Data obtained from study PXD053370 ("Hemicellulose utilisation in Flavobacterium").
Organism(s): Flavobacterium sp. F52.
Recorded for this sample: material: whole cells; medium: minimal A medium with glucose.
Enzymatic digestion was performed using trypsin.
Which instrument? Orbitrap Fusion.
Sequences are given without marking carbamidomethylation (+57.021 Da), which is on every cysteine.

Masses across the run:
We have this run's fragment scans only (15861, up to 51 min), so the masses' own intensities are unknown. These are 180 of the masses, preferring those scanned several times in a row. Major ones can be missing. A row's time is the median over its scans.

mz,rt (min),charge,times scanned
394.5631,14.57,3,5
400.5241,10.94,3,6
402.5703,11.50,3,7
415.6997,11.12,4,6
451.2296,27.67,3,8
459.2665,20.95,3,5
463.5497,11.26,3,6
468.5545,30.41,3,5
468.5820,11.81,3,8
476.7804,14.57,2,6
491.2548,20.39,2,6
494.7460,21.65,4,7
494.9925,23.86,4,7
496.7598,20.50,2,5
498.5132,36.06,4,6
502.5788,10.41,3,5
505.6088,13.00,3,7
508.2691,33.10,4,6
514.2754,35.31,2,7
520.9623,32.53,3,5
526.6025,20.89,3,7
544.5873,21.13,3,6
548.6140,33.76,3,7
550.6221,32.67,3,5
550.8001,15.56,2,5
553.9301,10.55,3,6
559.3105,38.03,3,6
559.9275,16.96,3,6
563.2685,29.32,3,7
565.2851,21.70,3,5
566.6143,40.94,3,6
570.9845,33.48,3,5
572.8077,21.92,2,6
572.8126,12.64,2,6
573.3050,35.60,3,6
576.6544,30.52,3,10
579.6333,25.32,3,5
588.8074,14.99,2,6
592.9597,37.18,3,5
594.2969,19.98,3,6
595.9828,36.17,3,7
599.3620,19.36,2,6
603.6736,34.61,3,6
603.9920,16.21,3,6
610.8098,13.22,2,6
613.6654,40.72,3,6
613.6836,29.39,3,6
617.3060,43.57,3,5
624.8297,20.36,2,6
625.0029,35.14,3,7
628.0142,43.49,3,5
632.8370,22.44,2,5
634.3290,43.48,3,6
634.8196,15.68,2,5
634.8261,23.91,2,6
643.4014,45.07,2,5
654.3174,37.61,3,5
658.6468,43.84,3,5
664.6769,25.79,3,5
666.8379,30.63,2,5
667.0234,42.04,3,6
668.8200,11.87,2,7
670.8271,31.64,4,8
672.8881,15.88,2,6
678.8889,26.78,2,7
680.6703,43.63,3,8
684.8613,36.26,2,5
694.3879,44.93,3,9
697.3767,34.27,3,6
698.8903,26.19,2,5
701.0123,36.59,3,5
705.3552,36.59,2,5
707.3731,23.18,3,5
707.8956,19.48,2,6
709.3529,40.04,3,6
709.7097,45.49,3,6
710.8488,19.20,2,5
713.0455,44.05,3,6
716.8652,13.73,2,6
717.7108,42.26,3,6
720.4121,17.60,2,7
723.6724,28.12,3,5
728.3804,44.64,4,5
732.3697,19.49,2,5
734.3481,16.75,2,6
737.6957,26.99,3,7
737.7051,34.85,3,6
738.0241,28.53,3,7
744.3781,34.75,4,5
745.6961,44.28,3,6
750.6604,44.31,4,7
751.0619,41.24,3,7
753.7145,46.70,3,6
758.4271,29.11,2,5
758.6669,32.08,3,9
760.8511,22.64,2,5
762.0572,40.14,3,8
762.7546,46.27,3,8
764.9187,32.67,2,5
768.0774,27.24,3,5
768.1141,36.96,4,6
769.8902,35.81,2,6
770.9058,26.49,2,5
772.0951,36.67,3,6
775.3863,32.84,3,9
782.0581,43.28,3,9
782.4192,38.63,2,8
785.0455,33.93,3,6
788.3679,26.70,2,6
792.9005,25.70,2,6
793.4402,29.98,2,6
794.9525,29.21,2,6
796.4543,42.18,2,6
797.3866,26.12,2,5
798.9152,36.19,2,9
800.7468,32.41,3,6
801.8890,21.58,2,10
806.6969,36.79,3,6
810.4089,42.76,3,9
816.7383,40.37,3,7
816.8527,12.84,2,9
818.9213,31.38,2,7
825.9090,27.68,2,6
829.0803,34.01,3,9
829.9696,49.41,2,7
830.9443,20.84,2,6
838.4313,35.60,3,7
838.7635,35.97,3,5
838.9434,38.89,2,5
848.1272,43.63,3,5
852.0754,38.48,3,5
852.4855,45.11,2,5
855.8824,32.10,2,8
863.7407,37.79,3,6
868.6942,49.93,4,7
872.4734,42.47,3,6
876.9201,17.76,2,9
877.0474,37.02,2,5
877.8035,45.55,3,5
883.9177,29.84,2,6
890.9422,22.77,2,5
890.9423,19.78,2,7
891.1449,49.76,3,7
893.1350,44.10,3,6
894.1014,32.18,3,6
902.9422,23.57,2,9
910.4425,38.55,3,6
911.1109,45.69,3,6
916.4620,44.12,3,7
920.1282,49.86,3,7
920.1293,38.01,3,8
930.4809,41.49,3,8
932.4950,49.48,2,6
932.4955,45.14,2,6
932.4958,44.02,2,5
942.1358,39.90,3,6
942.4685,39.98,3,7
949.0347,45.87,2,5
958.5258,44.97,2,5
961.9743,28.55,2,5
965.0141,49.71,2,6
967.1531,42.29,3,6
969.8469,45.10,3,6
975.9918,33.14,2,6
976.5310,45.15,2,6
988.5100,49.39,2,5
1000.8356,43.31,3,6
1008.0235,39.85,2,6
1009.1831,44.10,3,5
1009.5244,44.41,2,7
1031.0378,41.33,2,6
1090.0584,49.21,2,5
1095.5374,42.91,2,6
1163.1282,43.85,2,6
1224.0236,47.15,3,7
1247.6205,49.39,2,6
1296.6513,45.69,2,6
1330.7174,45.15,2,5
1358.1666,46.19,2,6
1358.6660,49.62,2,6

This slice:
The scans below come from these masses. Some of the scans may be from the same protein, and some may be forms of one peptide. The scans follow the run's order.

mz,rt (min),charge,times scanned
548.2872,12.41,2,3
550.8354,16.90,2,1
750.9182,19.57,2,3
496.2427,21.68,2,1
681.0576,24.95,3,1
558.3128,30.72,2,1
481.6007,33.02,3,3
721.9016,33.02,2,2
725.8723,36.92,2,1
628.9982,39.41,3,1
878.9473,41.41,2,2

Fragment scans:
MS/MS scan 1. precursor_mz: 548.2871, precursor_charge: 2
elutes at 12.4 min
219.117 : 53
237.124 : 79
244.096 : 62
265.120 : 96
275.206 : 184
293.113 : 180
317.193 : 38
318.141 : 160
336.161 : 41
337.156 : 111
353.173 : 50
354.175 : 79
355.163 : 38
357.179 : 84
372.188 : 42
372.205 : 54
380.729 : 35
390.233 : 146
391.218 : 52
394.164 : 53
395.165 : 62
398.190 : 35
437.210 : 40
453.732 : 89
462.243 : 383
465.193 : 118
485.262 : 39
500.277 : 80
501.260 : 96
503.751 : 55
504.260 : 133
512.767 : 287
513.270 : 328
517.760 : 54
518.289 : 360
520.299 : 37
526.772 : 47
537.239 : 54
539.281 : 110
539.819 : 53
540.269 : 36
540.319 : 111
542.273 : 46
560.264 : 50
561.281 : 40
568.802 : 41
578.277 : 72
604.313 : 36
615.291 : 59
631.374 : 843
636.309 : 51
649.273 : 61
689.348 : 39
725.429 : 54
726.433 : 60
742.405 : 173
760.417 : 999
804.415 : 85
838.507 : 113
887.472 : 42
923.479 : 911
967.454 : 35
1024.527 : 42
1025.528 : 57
Matched peaks:
275.21	y2
390.23	y3
518.29	y4
631.37	y5
760.42	y6
923.48	y7
462.24	y7++
1024.53	y8
512.77	y8++
465.19	b4
578.28	b5
500.28	y4-H2O
501.26	y4-NH3
742.41	y6-H2O
453.73	y7-NH3++
318.14	b3-H2O
560.26	b5-H2O
539.28	p-H2O++
237.12	TY-CO internal
265.12	TY internal
293.11	YE internal
372.19	QDK internal
513.27	y8++ 13C
Top hit: ATYEIQDKK
Probability: 99%
Could also be: n/a

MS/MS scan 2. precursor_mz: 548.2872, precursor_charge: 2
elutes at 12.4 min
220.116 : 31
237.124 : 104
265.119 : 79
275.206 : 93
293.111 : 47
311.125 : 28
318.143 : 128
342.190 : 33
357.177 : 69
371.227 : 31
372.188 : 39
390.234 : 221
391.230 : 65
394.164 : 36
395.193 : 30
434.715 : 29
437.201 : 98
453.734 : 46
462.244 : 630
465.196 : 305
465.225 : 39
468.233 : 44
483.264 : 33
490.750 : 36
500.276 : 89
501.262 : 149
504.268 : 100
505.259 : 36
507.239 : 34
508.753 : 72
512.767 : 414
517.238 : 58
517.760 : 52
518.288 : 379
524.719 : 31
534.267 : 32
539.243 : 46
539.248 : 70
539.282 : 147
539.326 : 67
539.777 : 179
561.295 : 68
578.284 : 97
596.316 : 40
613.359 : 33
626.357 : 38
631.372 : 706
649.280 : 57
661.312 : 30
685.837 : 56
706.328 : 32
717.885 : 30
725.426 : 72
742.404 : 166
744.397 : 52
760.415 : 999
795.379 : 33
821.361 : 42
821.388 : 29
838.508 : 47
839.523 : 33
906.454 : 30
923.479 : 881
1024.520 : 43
The same precursor as scan 1 and at about the same time. Recurring here: scan 1's y3, y4, y5, y6, y7, y7++, y8 and y8++.
Matched peaks:
275.21	y2
390.23	y3
518.29	y4
631.37	y5
760.42	y6
923.48	y7
462.24	y7++
1024.52	y8
512.77	y8++
465.20	b4
578.28	b5
706.33	b6
821.36	b7
500.28	y4-H2O
501.26	y4-NH3
613.36	y5-H2O
742.40	y6-H2O
906.45	y7-NH3
453.73	y7-NH3++
318.14	b3-H2O
437.20	a4
539.28	p-H2O++
539.78	p-NH3++
293.11	YE internal
357.18	IQD internal
372.19	QDK internal
507.24	TYEI internal
Top hit: ATYEIQDKK
Probability: 99%
Could also be: n/a

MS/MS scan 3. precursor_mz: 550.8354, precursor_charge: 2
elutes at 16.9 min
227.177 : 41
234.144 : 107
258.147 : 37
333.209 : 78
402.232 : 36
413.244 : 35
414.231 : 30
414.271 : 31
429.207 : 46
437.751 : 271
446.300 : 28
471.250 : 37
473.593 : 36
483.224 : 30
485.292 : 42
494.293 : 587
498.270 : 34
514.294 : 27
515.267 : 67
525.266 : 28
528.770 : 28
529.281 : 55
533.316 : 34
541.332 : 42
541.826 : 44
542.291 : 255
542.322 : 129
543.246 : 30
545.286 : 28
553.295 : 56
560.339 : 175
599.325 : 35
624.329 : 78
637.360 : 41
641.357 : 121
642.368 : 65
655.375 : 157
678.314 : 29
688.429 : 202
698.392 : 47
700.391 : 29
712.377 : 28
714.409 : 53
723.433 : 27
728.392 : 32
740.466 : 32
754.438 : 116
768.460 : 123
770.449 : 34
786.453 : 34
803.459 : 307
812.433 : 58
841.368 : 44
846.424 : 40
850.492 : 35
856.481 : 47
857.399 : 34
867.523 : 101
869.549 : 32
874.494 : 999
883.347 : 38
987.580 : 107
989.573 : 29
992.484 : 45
Matched peaks:
234.14	y2
333.21	y3
446.30	y4
560.34	y5
688.43	y6
803.46	y7
402.23	y7++
874.49	y8
437.75	y8++
987.58	y9
494.29	y9++
227.18	b2
413.24	b4
541.33	b5
655.38	b6
768.46	b7
867.52	b8
856.48	y8-H2O
485.29	y9-H2O++
637.36	b6-H2O
850.49	b8-NH3
740.47	a7
541.83	p-H2O++
542.32	p-NH3++
414.23	NIVS internal
429.21	ADKN internal
Top hit: LLADKNIVSK
Probability: 99%
Could also be: n/a

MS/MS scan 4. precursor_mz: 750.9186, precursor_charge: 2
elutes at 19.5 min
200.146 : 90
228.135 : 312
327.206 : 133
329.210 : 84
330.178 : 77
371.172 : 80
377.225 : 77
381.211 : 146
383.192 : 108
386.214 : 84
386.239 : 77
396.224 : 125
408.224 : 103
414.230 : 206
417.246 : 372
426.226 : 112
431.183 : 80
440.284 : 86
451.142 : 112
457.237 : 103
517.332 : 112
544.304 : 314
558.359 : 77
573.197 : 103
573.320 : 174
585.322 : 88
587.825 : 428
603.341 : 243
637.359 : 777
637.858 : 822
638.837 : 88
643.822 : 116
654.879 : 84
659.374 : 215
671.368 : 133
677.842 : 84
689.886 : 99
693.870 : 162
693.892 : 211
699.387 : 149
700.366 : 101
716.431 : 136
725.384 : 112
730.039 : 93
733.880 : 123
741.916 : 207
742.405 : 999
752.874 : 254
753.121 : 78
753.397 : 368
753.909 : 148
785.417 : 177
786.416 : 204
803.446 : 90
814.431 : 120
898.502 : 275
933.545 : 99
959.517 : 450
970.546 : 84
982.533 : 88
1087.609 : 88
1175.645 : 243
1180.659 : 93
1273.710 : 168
Matched peaks:
417.25	y4
603.34	y6
716.43	y7
959.52	y9
1087.61	y10
544.30	y10++
587.83	y11++
1273.71	y12
637.36	y12++
693.89	y13++
228.14	b2
327.21	b3
414.23	b4
785.42	b7
898.50	b8
396.22	b4-H2O
386.24	a4
741.92	p-H2O++
742.41	p-NH3++
330.18	SKN internal
637.86	y12++ 13C
Top hit: NIVSKNELSVAQAK
Probability: 99%
Could also be: n/a

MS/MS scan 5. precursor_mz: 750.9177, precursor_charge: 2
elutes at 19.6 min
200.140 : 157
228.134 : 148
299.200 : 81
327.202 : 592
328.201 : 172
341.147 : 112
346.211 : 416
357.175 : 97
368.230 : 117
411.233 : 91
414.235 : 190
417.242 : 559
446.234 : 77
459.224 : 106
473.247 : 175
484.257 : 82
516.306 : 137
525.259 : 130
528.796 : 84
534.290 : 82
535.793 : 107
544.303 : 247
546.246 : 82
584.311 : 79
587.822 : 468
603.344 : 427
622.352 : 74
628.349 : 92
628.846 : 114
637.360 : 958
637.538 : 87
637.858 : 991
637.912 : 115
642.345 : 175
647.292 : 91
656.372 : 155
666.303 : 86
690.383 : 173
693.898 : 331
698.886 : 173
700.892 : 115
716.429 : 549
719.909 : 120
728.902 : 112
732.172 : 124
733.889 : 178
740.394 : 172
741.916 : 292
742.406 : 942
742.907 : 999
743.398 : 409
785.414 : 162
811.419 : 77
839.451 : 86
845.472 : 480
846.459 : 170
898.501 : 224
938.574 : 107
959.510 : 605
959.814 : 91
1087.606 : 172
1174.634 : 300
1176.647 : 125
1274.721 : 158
The same precursor as scan 4 and at about the same time. Recurring here: scan 4's y6, y7, y9, y10, y10++, y11++, y12++ and y13++.
Matched peaks:
346.21	y3
417.24	y4
516.31	y5
603.34	y6
716.43	y7
845.47	y8
959.51	y9
1087.61	y10
544.30	y10++
1174.63	y11
587.82	y11++
637.36	y12++
693.90	y13++
228.13	b2
327.20	b3
414.24	b4
656.37	b6
785.41	b7
898.50	b8
642.35	b12++
535.79	y10-NH3++
628.35	y12-H2O++
628.85	y12-NH3++
484.26	b9-H2O++
534.29	b10-NH3++
200.14	a2
741.92	p-H2O++
742.41	p-NH3++
357.18	NEL internal
637.86	y12++ 13C
742.91	p-NH3++ 13C
Top hit: NIVSKNELSVAQAK
Probability: 99%
Could also be: n/a

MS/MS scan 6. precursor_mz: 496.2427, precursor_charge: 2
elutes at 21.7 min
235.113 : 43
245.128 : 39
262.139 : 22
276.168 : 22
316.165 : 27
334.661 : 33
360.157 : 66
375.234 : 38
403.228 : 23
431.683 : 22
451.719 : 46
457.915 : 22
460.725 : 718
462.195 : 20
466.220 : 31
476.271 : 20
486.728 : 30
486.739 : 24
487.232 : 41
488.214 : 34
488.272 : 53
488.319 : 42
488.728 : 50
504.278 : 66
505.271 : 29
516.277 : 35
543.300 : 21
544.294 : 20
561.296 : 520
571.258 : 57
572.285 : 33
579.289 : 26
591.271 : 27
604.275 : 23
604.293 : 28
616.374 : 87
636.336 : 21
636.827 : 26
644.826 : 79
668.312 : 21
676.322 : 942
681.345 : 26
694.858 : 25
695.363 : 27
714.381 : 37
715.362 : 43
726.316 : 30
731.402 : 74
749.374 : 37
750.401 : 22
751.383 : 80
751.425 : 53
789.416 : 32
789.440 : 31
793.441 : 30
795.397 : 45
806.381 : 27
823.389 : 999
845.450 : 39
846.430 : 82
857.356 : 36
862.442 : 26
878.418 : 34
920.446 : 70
Matched peaks:
403.23	y3
504.28	y4
561.30	y5
676.32	y6
823.39	y7
920.45	y8
460.73	y8++
316.17	b3
488.21	b5
451.72	y8-H2O++
487.23	p-H2O++
245.13	PF internal
Top hit: APFDGTIDR
Probability: 99%
Could also be: n/a

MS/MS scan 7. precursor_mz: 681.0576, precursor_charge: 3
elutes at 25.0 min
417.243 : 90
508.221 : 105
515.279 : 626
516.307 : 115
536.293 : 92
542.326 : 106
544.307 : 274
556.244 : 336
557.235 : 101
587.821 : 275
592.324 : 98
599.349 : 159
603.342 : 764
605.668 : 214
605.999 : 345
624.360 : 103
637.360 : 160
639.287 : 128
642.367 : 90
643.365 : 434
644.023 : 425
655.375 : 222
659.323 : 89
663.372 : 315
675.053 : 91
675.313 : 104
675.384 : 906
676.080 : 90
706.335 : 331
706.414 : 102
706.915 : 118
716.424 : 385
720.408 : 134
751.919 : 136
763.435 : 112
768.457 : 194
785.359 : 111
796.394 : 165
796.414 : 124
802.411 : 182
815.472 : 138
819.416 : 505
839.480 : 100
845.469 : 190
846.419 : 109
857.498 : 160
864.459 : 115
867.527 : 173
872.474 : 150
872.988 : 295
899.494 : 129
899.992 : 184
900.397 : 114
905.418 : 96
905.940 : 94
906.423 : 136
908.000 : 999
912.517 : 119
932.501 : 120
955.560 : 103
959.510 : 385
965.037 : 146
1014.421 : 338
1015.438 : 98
Against scan 4, the neutral mass is about 540.33 Da heavier. The peaks in common include scan 4's y4, y6, y7, y9, y10++, y11++ and y12++. Shifted by that mass: that scan's b2 to 768.46 (b7 here), b3 to 867.53 (b8 here).
Matched peaks:
417.24	y4
516.31	y5
603.34	y6
716.42	y7
845.47	y8
959.51	y9
544.31	y10++
587.82	y11++
637.36	y12++
872.47	y16++
908.00	y17++
605.67	y17+++
643.37	y18+++
655.38	b6
768.46	b7
867.53	b8
663.37	b12++
763.44	b14++
912.52	b17++
899.49	y17-NH3++
839.48	b16-H2O++
675.05	p-H2O+++
675.38	p-NH3+++
606.00	y17+++ 13C
899.99	y17-NH3++ 13C
Top hit: LLADKNIVSKNELSVAQAK
Probability: 99%
Could also be: n/a
Further peaks fit a co-eluting peptide: ASGHVDAFNDPLIDNKDSK, charge 3, m/z 681.66; its peaks: y6 706.34, b8 785.36, y7 819.42, y8 932.50, b10 1014.42

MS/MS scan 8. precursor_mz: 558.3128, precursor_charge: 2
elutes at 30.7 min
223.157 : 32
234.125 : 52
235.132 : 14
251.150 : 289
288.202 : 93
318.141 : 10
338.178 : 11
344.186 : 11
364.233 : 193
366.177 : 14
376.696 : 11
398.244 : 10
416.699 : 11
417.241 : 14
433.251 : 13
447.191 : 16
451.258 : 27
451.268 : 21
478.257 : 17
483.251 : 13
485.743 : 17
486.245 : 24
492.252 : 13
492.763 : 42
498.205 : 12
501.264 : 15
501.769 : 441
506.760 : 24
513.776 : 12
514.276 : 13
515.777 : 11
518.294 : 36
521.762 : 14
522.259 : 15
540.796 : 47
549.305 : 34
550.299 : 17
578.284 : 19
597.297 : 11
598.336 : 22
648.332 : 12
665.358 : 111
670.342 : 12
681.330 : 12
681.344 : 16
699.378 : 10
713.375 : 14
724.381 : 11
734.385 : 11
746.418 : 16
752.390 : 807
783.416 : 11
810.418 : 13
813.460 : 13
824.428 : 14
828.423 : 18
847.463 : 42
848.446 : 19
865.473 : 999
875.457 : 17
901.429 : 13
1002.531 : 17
Matched peaks:
288.20	y2
417.24	y3
518.29	y4
665.36	y5
752.39	y6
376.70	y6++
865.47	y7
1002.53	y8
501.77	y8++
251.15	b2
364.23	b3
451.27	b4
598.34	b5
699.38	b6
828.42	b7
501.26	y4-NH3
648.33	y5-NH3
734.39	y6-H2O
847.46	y7-H2O
848.45	y7-NH3
492.76	y8-H2O++
810.42	b7-H2O
223.16	a2
549.31	p-H2O++
338.18	HLS internal
Top hit: LHLSFTEIR
Probability: 99%
Could also be: n/a

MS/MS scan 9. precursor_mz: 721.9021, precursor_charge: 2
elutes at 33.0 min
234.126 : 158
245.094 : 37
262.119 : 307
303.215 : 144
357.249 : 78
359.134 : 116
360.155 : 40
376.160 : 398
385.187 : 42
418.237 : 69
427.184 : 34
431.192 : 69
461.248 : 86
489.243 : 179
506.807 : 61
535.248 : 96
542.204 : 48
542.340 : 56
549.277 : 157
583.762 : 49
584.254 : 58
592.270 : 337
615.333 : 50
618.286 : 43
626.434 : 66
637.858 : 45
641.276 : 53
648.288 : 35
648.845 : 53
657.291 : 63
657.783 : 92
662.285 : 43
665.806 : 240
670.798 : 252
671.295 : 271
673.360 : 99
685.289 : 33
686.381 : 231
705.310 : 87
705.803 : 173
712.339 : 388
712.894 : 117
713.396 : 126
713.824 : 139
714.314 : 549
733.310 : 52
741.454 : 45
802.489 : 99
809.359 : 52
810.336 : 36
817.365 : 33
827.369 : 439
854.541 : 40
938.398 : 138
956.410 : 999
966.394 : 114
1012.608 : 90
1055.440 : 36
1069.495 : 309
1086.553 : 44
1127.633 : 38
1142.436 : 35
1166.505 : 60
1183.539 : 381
Compared with scan 6, the neutral mass is about 451.32 Da heavier. Shifted by that mass, divided by the ion's charge: that scan's y3 to 854.54 (y7 here), y5 to 1012.61 (y9 here), y6 to 1127.63 (y10 here), y8++ to 686.38 (y12++ here).
Matched peaks:
357.25	y3
626.43	y5
741.45	y6
854.54	y7
1012.61	y9
506.81	y9++
1127.63	y10
637.86	y11++
686.38	y12++
431.19	b4
817.37	b8
1086.55	b10
648.85	b12++
712.89	p-H2O++
713.40	p-NH3++
Top hit: APFDGTIDRIPLK
Probability: 90%
Could also be: n/a
Further peaks fit a co-eluting peptide: NFNIEDYMDRK, charge 2, m/z 722.83; its peaks: b2 262.12, y2 303.22, b3 376.16, y3 418.24, b4 489.24, y4 549.28, b5 618.29, y5 712.34, b6 733.31, y6 827.37, y7 956.41, y8 1069.50, b9 1142.44, y9 1183.54

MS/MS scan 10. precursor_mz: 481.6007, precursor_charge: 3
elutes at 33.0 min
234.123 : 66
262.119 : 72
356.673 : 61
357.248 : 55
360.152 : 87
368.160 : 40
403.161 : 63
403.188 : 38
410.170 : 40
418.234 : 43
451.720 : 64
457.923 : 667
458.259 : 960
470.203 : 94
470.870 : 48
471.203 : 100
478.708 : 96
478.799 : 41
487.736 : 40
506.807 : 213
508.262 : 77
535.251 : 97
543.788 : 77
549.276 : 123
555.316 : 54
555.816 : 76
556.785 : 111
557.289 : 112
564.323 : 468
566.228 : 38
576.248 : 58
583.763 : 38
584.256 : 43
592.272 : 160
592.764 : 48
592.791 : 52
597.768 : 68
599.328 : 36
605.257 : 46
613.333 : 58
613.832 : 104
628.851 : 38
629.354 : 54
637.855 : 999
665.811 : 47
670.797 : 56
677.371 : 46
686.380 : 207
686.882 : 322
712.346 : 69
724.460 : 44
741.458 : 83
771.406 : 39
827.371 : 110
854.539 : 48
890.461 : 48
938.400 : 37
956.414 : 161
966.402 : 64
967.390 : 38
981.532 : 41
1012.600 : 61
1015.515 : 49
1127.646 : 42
Same neutral mass as scan 9, in a different charge state and at about the same time. Shared peaks include scan 9's y3, y6, y7, y9, y9++, y10, y11++ and y12++.
Matched peaks:
357.25	y3
741.46	y6
854.54	y7
1012.60	y9
506.81	y9++
1127.65	y10
564.32	y10++
637.86	y11++
686.38	y12++
457.92	y12+++
543.79	b10++
555.32	y10-H2O++
555.82	y10-NH3++
628.85	y11-H2O++
677.37	y12-H2O++
470.20	b5-H2O
360.15	PFD internal
458.26	y12+++ 13C
629.35	y11-H2O++ 13C
686.88	y12++ 13C
Top hit: APFDGTIDRIPLK
Probability: 99%
Could also be: n/a

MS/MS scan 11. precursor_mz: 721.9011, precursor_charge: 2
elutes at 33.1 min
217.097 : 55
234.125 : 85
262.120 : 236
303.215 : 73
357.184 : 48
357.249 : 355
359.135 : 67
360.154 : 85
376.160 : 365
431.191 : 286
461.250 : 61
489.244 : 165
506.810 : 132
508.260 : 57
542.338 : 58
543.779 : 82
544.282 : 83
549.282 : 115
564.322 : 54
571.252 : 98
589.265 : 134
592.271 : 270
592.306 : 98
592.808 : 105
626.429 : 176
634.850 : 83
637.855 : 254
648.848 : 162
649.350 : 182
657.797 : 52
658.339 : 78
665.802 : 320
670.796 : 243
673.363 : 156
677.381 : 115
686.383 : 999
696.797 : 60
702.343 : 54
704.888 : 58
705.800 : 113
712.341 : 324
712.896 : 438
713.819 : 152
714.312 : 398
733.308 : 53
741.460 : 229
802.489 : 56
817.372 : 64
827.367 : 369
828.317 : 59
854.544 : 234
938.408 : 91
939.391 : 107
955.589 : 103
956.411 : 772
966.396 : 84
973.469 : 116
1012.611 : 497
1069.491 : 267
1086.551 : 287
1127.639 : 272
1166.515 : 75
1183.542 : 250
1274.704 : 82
Same precursor as scan 9 and at about the same time. Shared peaks include that scan's y5, y6, y7, y9, y9++, y10, y11++ and y12++.
Matched peaks:
357.25	y3
626.43	y5
741.46	y6
854.54	y7
955.59	y8
1012.61	y9
506.81	y9++
1127.64	y10
564.32	y10++
1274.70	y11
637.86	y11++
686.38	y12++
431.19	b4
589.27	b6
702.34	b7
817.37	b8
973.47	b9
1086.55	b10
543.78	b10++
592.31	b11++
648.85	b12++
677.38	y12-H2O++
571.25	b6-H2O
712.90	p-H2O++
360.15	PFD internal
544.28	b10++ 13C
592.81	b11++ 13C
649.35	b12++ 13C
Top hit: APFDGTIDRIPLK
Probability: 99%
Could also be: n/a
Further peaks fit a co-eluting peptide: NFNIEDYMDRK, charge 2, m/z 722.83; its peaks: y2 303.22, b3 376.16, b4 489.24, y4 549.28, y5 712.34, b6 733.31, y6 827.37, y7 956.41, y8 1069.49, y9 1183.54

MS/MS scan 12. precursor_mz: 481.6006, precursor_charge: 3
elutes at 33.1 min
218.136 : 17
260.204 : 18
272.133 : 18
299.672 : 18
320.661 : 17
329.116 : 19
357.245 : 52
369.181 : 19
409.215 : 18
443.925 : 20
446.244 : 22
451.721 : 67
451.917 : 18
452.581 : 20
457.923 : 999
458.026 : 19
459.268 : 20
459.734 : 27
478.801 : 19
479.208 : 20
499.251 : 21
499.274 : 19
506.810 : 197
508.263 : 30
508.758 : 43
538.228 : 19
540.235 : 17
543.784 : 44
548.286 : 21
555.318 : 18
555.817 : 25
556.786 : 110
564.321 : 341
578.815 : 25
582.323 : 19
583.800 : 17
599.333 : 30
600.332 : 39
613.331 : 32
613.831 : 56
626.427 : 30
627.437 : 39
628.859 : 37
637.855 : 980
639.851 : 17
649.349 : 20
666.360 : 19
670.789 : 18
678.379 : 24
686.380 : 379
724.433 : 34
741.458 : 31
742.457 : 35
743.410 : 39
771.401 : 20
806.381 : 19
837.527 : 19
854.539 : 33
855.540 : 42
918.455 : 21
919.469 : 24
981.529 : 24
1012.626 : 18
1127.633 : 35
The same precursor as scan 10 and at about the same time. Shared peaks include that scan's y6, y7, y9++, y10, y10++, y11++, y12++ and y12+++.
Matched peaks:
357.25	y3
626.43	y5
741.46	y6
854.54	y7
506.81	y9++
1127.63	y10
564.32	y10++
637.86	y11++
686.38	y12++
457.92	y12+++
543.78	b10++
724.43	y6-NH3
555.32	y10-H2O++
272.13	DR internal
Top hit: APFDGTIDRIPLK
Probability: 99%
Could also be: n/a

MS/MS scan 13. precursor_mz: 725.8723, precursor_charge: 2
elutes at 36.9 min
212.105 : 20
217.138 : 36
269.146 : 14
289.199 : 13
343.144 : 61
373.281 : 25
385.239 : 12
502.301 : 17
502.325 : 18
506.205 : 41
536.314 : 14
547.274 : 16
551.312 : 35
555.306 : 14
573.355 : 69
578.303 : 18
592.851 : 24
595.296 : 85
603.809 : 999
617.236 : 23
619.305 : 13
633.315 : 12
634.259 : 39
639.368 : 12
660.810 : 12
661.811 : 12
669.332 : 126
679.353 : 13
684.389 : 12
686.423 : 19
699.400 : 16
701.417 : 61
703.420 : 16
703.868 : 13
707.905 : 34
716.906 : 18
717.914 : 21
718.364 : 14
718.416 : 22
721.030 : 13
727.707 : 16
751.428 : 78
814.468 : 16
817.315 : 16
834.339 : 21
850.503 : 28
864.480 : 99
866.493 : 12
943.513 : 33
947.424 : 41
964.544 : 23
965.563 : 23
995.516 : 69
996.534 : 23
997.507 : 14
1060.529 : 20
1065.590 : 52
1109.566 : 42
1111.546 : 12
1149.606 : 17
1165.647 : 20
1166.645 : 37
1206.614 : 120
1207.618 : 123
Matched peaks:
373.28	y3
502.33	y4
573.36	y5
701.42	y6
864.48	y7
995.52	y8
1109.57	y9
1206.61	y10
603.81	y10++
669.33	y11++
684.39	y6-NH3
595.30	y10-NH3++
660.81	y11-NH3++
217.14	a2
343.14	MPN internal
506.21	PNMY internal
634.26	PNMYQ internal
1207.62	y10 13C
Top hit: IMPNMYQAELLK
Probability: 99%
Could also be: n/a

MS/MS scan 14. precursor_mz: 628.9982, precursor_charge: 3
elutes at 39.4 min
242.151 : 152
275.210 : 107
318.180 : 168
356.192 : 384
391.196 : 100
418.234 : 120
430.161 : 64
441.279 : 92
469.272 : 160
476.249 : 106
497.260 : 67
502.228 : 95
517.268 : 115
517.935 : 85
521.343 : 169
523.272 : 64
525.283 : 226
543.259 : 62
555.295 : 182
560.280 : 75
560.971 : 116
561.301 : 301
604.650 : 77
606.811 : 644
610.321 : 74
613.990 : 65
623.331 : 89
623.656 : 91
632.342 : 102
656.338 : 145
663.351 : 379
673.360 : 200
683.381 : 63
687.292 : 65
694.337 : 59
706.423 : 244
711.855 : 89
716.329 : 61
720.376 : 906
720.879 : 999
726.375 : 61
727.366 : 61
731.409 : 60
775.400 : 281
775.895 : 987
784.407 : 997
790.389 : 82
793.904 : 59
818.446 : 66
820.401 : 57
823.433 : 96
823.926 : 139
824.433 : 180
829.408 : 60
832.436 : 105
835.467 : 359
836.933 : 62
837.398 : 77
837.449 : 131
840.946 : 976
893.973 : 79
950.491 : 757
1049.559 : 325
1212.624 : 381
Matched peaks:
275.21	y2
521.34	y4
706.42	y6
835.47	y7
418.23	y7++
950.49	y8
1049.56	y9
525.28	y9++
1212.62	y10
606.81	y10++
663.35	y11++
720.38	y12++
784.41	y13++
523.27	y13+++
840.95	y14++
560.97	y14+++
318.18	b3
560.28	b5
673.36	b6
818.45	y7-NH3
711.86	y12-NH3++
775.40	y13-H2O++
775.90	y13-NH3++
832.44	y14-NH3++
543.26	b5-NH3
656.34	b6-NH3
242.15	LQ internal
356.19	LQN internal
391.20	NIY internal
469.27	LQNI internal
720.88	y12++ 13C
Top hit: GFLQNIYVDEGQFVKK
Probability: 99%
Could also be: n/a

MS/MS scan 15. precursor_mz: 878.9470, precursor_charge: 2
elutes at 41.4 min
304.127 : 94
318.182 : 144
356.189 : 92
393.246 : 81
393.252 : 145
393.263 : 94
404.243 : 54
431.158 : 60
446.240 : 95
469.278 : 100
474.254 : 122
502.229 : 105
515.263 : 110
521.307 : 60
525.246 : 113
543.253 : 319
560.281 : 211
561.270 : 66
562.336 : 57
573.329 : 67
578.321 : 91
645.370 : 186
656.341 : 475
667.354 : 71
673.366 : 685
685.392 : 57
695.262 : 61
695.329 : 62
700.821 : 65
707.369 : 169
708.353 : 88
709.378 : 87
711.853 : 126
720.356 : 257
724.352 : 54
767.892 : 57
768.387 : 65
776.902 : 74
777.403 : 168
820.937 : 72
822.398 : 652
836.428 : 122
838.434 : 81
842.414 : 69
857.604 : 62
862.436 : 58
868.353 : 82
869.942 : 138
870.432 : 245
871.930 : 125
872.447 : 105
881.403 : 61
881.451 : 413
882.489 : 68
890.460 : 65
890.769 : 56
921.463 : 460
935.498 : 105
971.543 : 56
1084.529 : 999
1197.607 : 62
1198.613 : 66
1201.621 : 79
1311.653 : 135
Against scan 14, this peptide measures about 128.09 Da lighter. Recurring here: that scan's b3, b5 and b6. Moved by the same mass: that scan's y4 to 393.25 (y3 here), y6 to 578.32 (y5 here), y7 to 707.37 (y6 here), y8 to 822.40 (y7 here), y9 to 921.46 (y8 here).
Matched peaks:
393.25	y3
521.31	y4
578.32	y5
707.37	y6
822.40	y7
921.46	y8
1084.53	y9
1197.61	y10
1311.65	y11
720.36	y12++
776.90	y13++
318.18	b3
446.24	b4
560.28	b5
673.37	b6
836.43	b7
935.50	b8
711.85	y12-NH3++
767.89	y13-H2O++
768.39	y13-NH3++
543.25	b5-NH3
645.37	a6
869.94	p-H2O++
870.43	p-NH3++
356.19	LQN internal
469.28	LQNI internal
1198.61	y10 13C
Top hit: GFLQNIYVDEGQFVK
Probability: 99%
Could also be: n/a

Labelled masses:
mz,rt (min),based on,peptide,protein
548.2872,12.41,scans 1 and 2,ATYEIQDKK,Efflux pump periplasmic linker BepF (A0AAC9GIR9)
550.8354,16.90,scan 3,LLADKNIVSK,Efflux pump periplasmic linker BepF (A0AAC9GIR9)
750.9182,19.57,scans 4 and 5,NIVSKNELSVAQAK,Efflux pump periplasmic linker BepF (A0AAC9GIR9)
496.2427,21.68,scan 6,APFDGTIDR,Efflux pump periplasmic linker BepF (A0AAC9GIR9)
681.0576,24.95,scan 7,LLADKNIVSKNELSVAQAK,Efflux pump periplasmic linker BepF (A0AAC9GIR9)
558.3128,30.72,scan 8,LHLSFTEIR,Efflux pump periplasmic linker BepF (A0AAC9GIR9)
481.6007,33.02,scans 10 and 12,APFDGTIDRIPLK,Efflux pump periplasmic linker BepF (A0AAC9GIR9)
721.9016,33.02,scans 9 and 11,APFDGTIDRIPLK,Efflux pump periplasmic linker BepF (A0AAC9GIR9)
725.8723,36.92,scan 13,IMPNMYQAELLK,Efflux pump periplasmic linker BepF (A0AAC9GIR9)
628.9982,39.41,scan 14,GFLQNIYVDEGQFVKK,Efflux pump periplasmic linker BepF (A0AAC9GIR9)
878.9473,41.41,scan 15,GFLQNIYVDEGQFVK,Efflux pump periplasmic linker BepF (A0AAC9GIR9)

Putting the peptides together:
- Scans 1, 2, 3, 4, 5, 6, 7, 8, 9, 10, 11, 12, 13, 14 and 15: 10 peptides of Efflux pump periplasmic linker BepF (bepF_1, A0AAC9GIR9, Flavobacterium anhuiense). These scans cover residues 66-81, 88-99, 116-134, 147-168 and 281-289 of its 360 residues.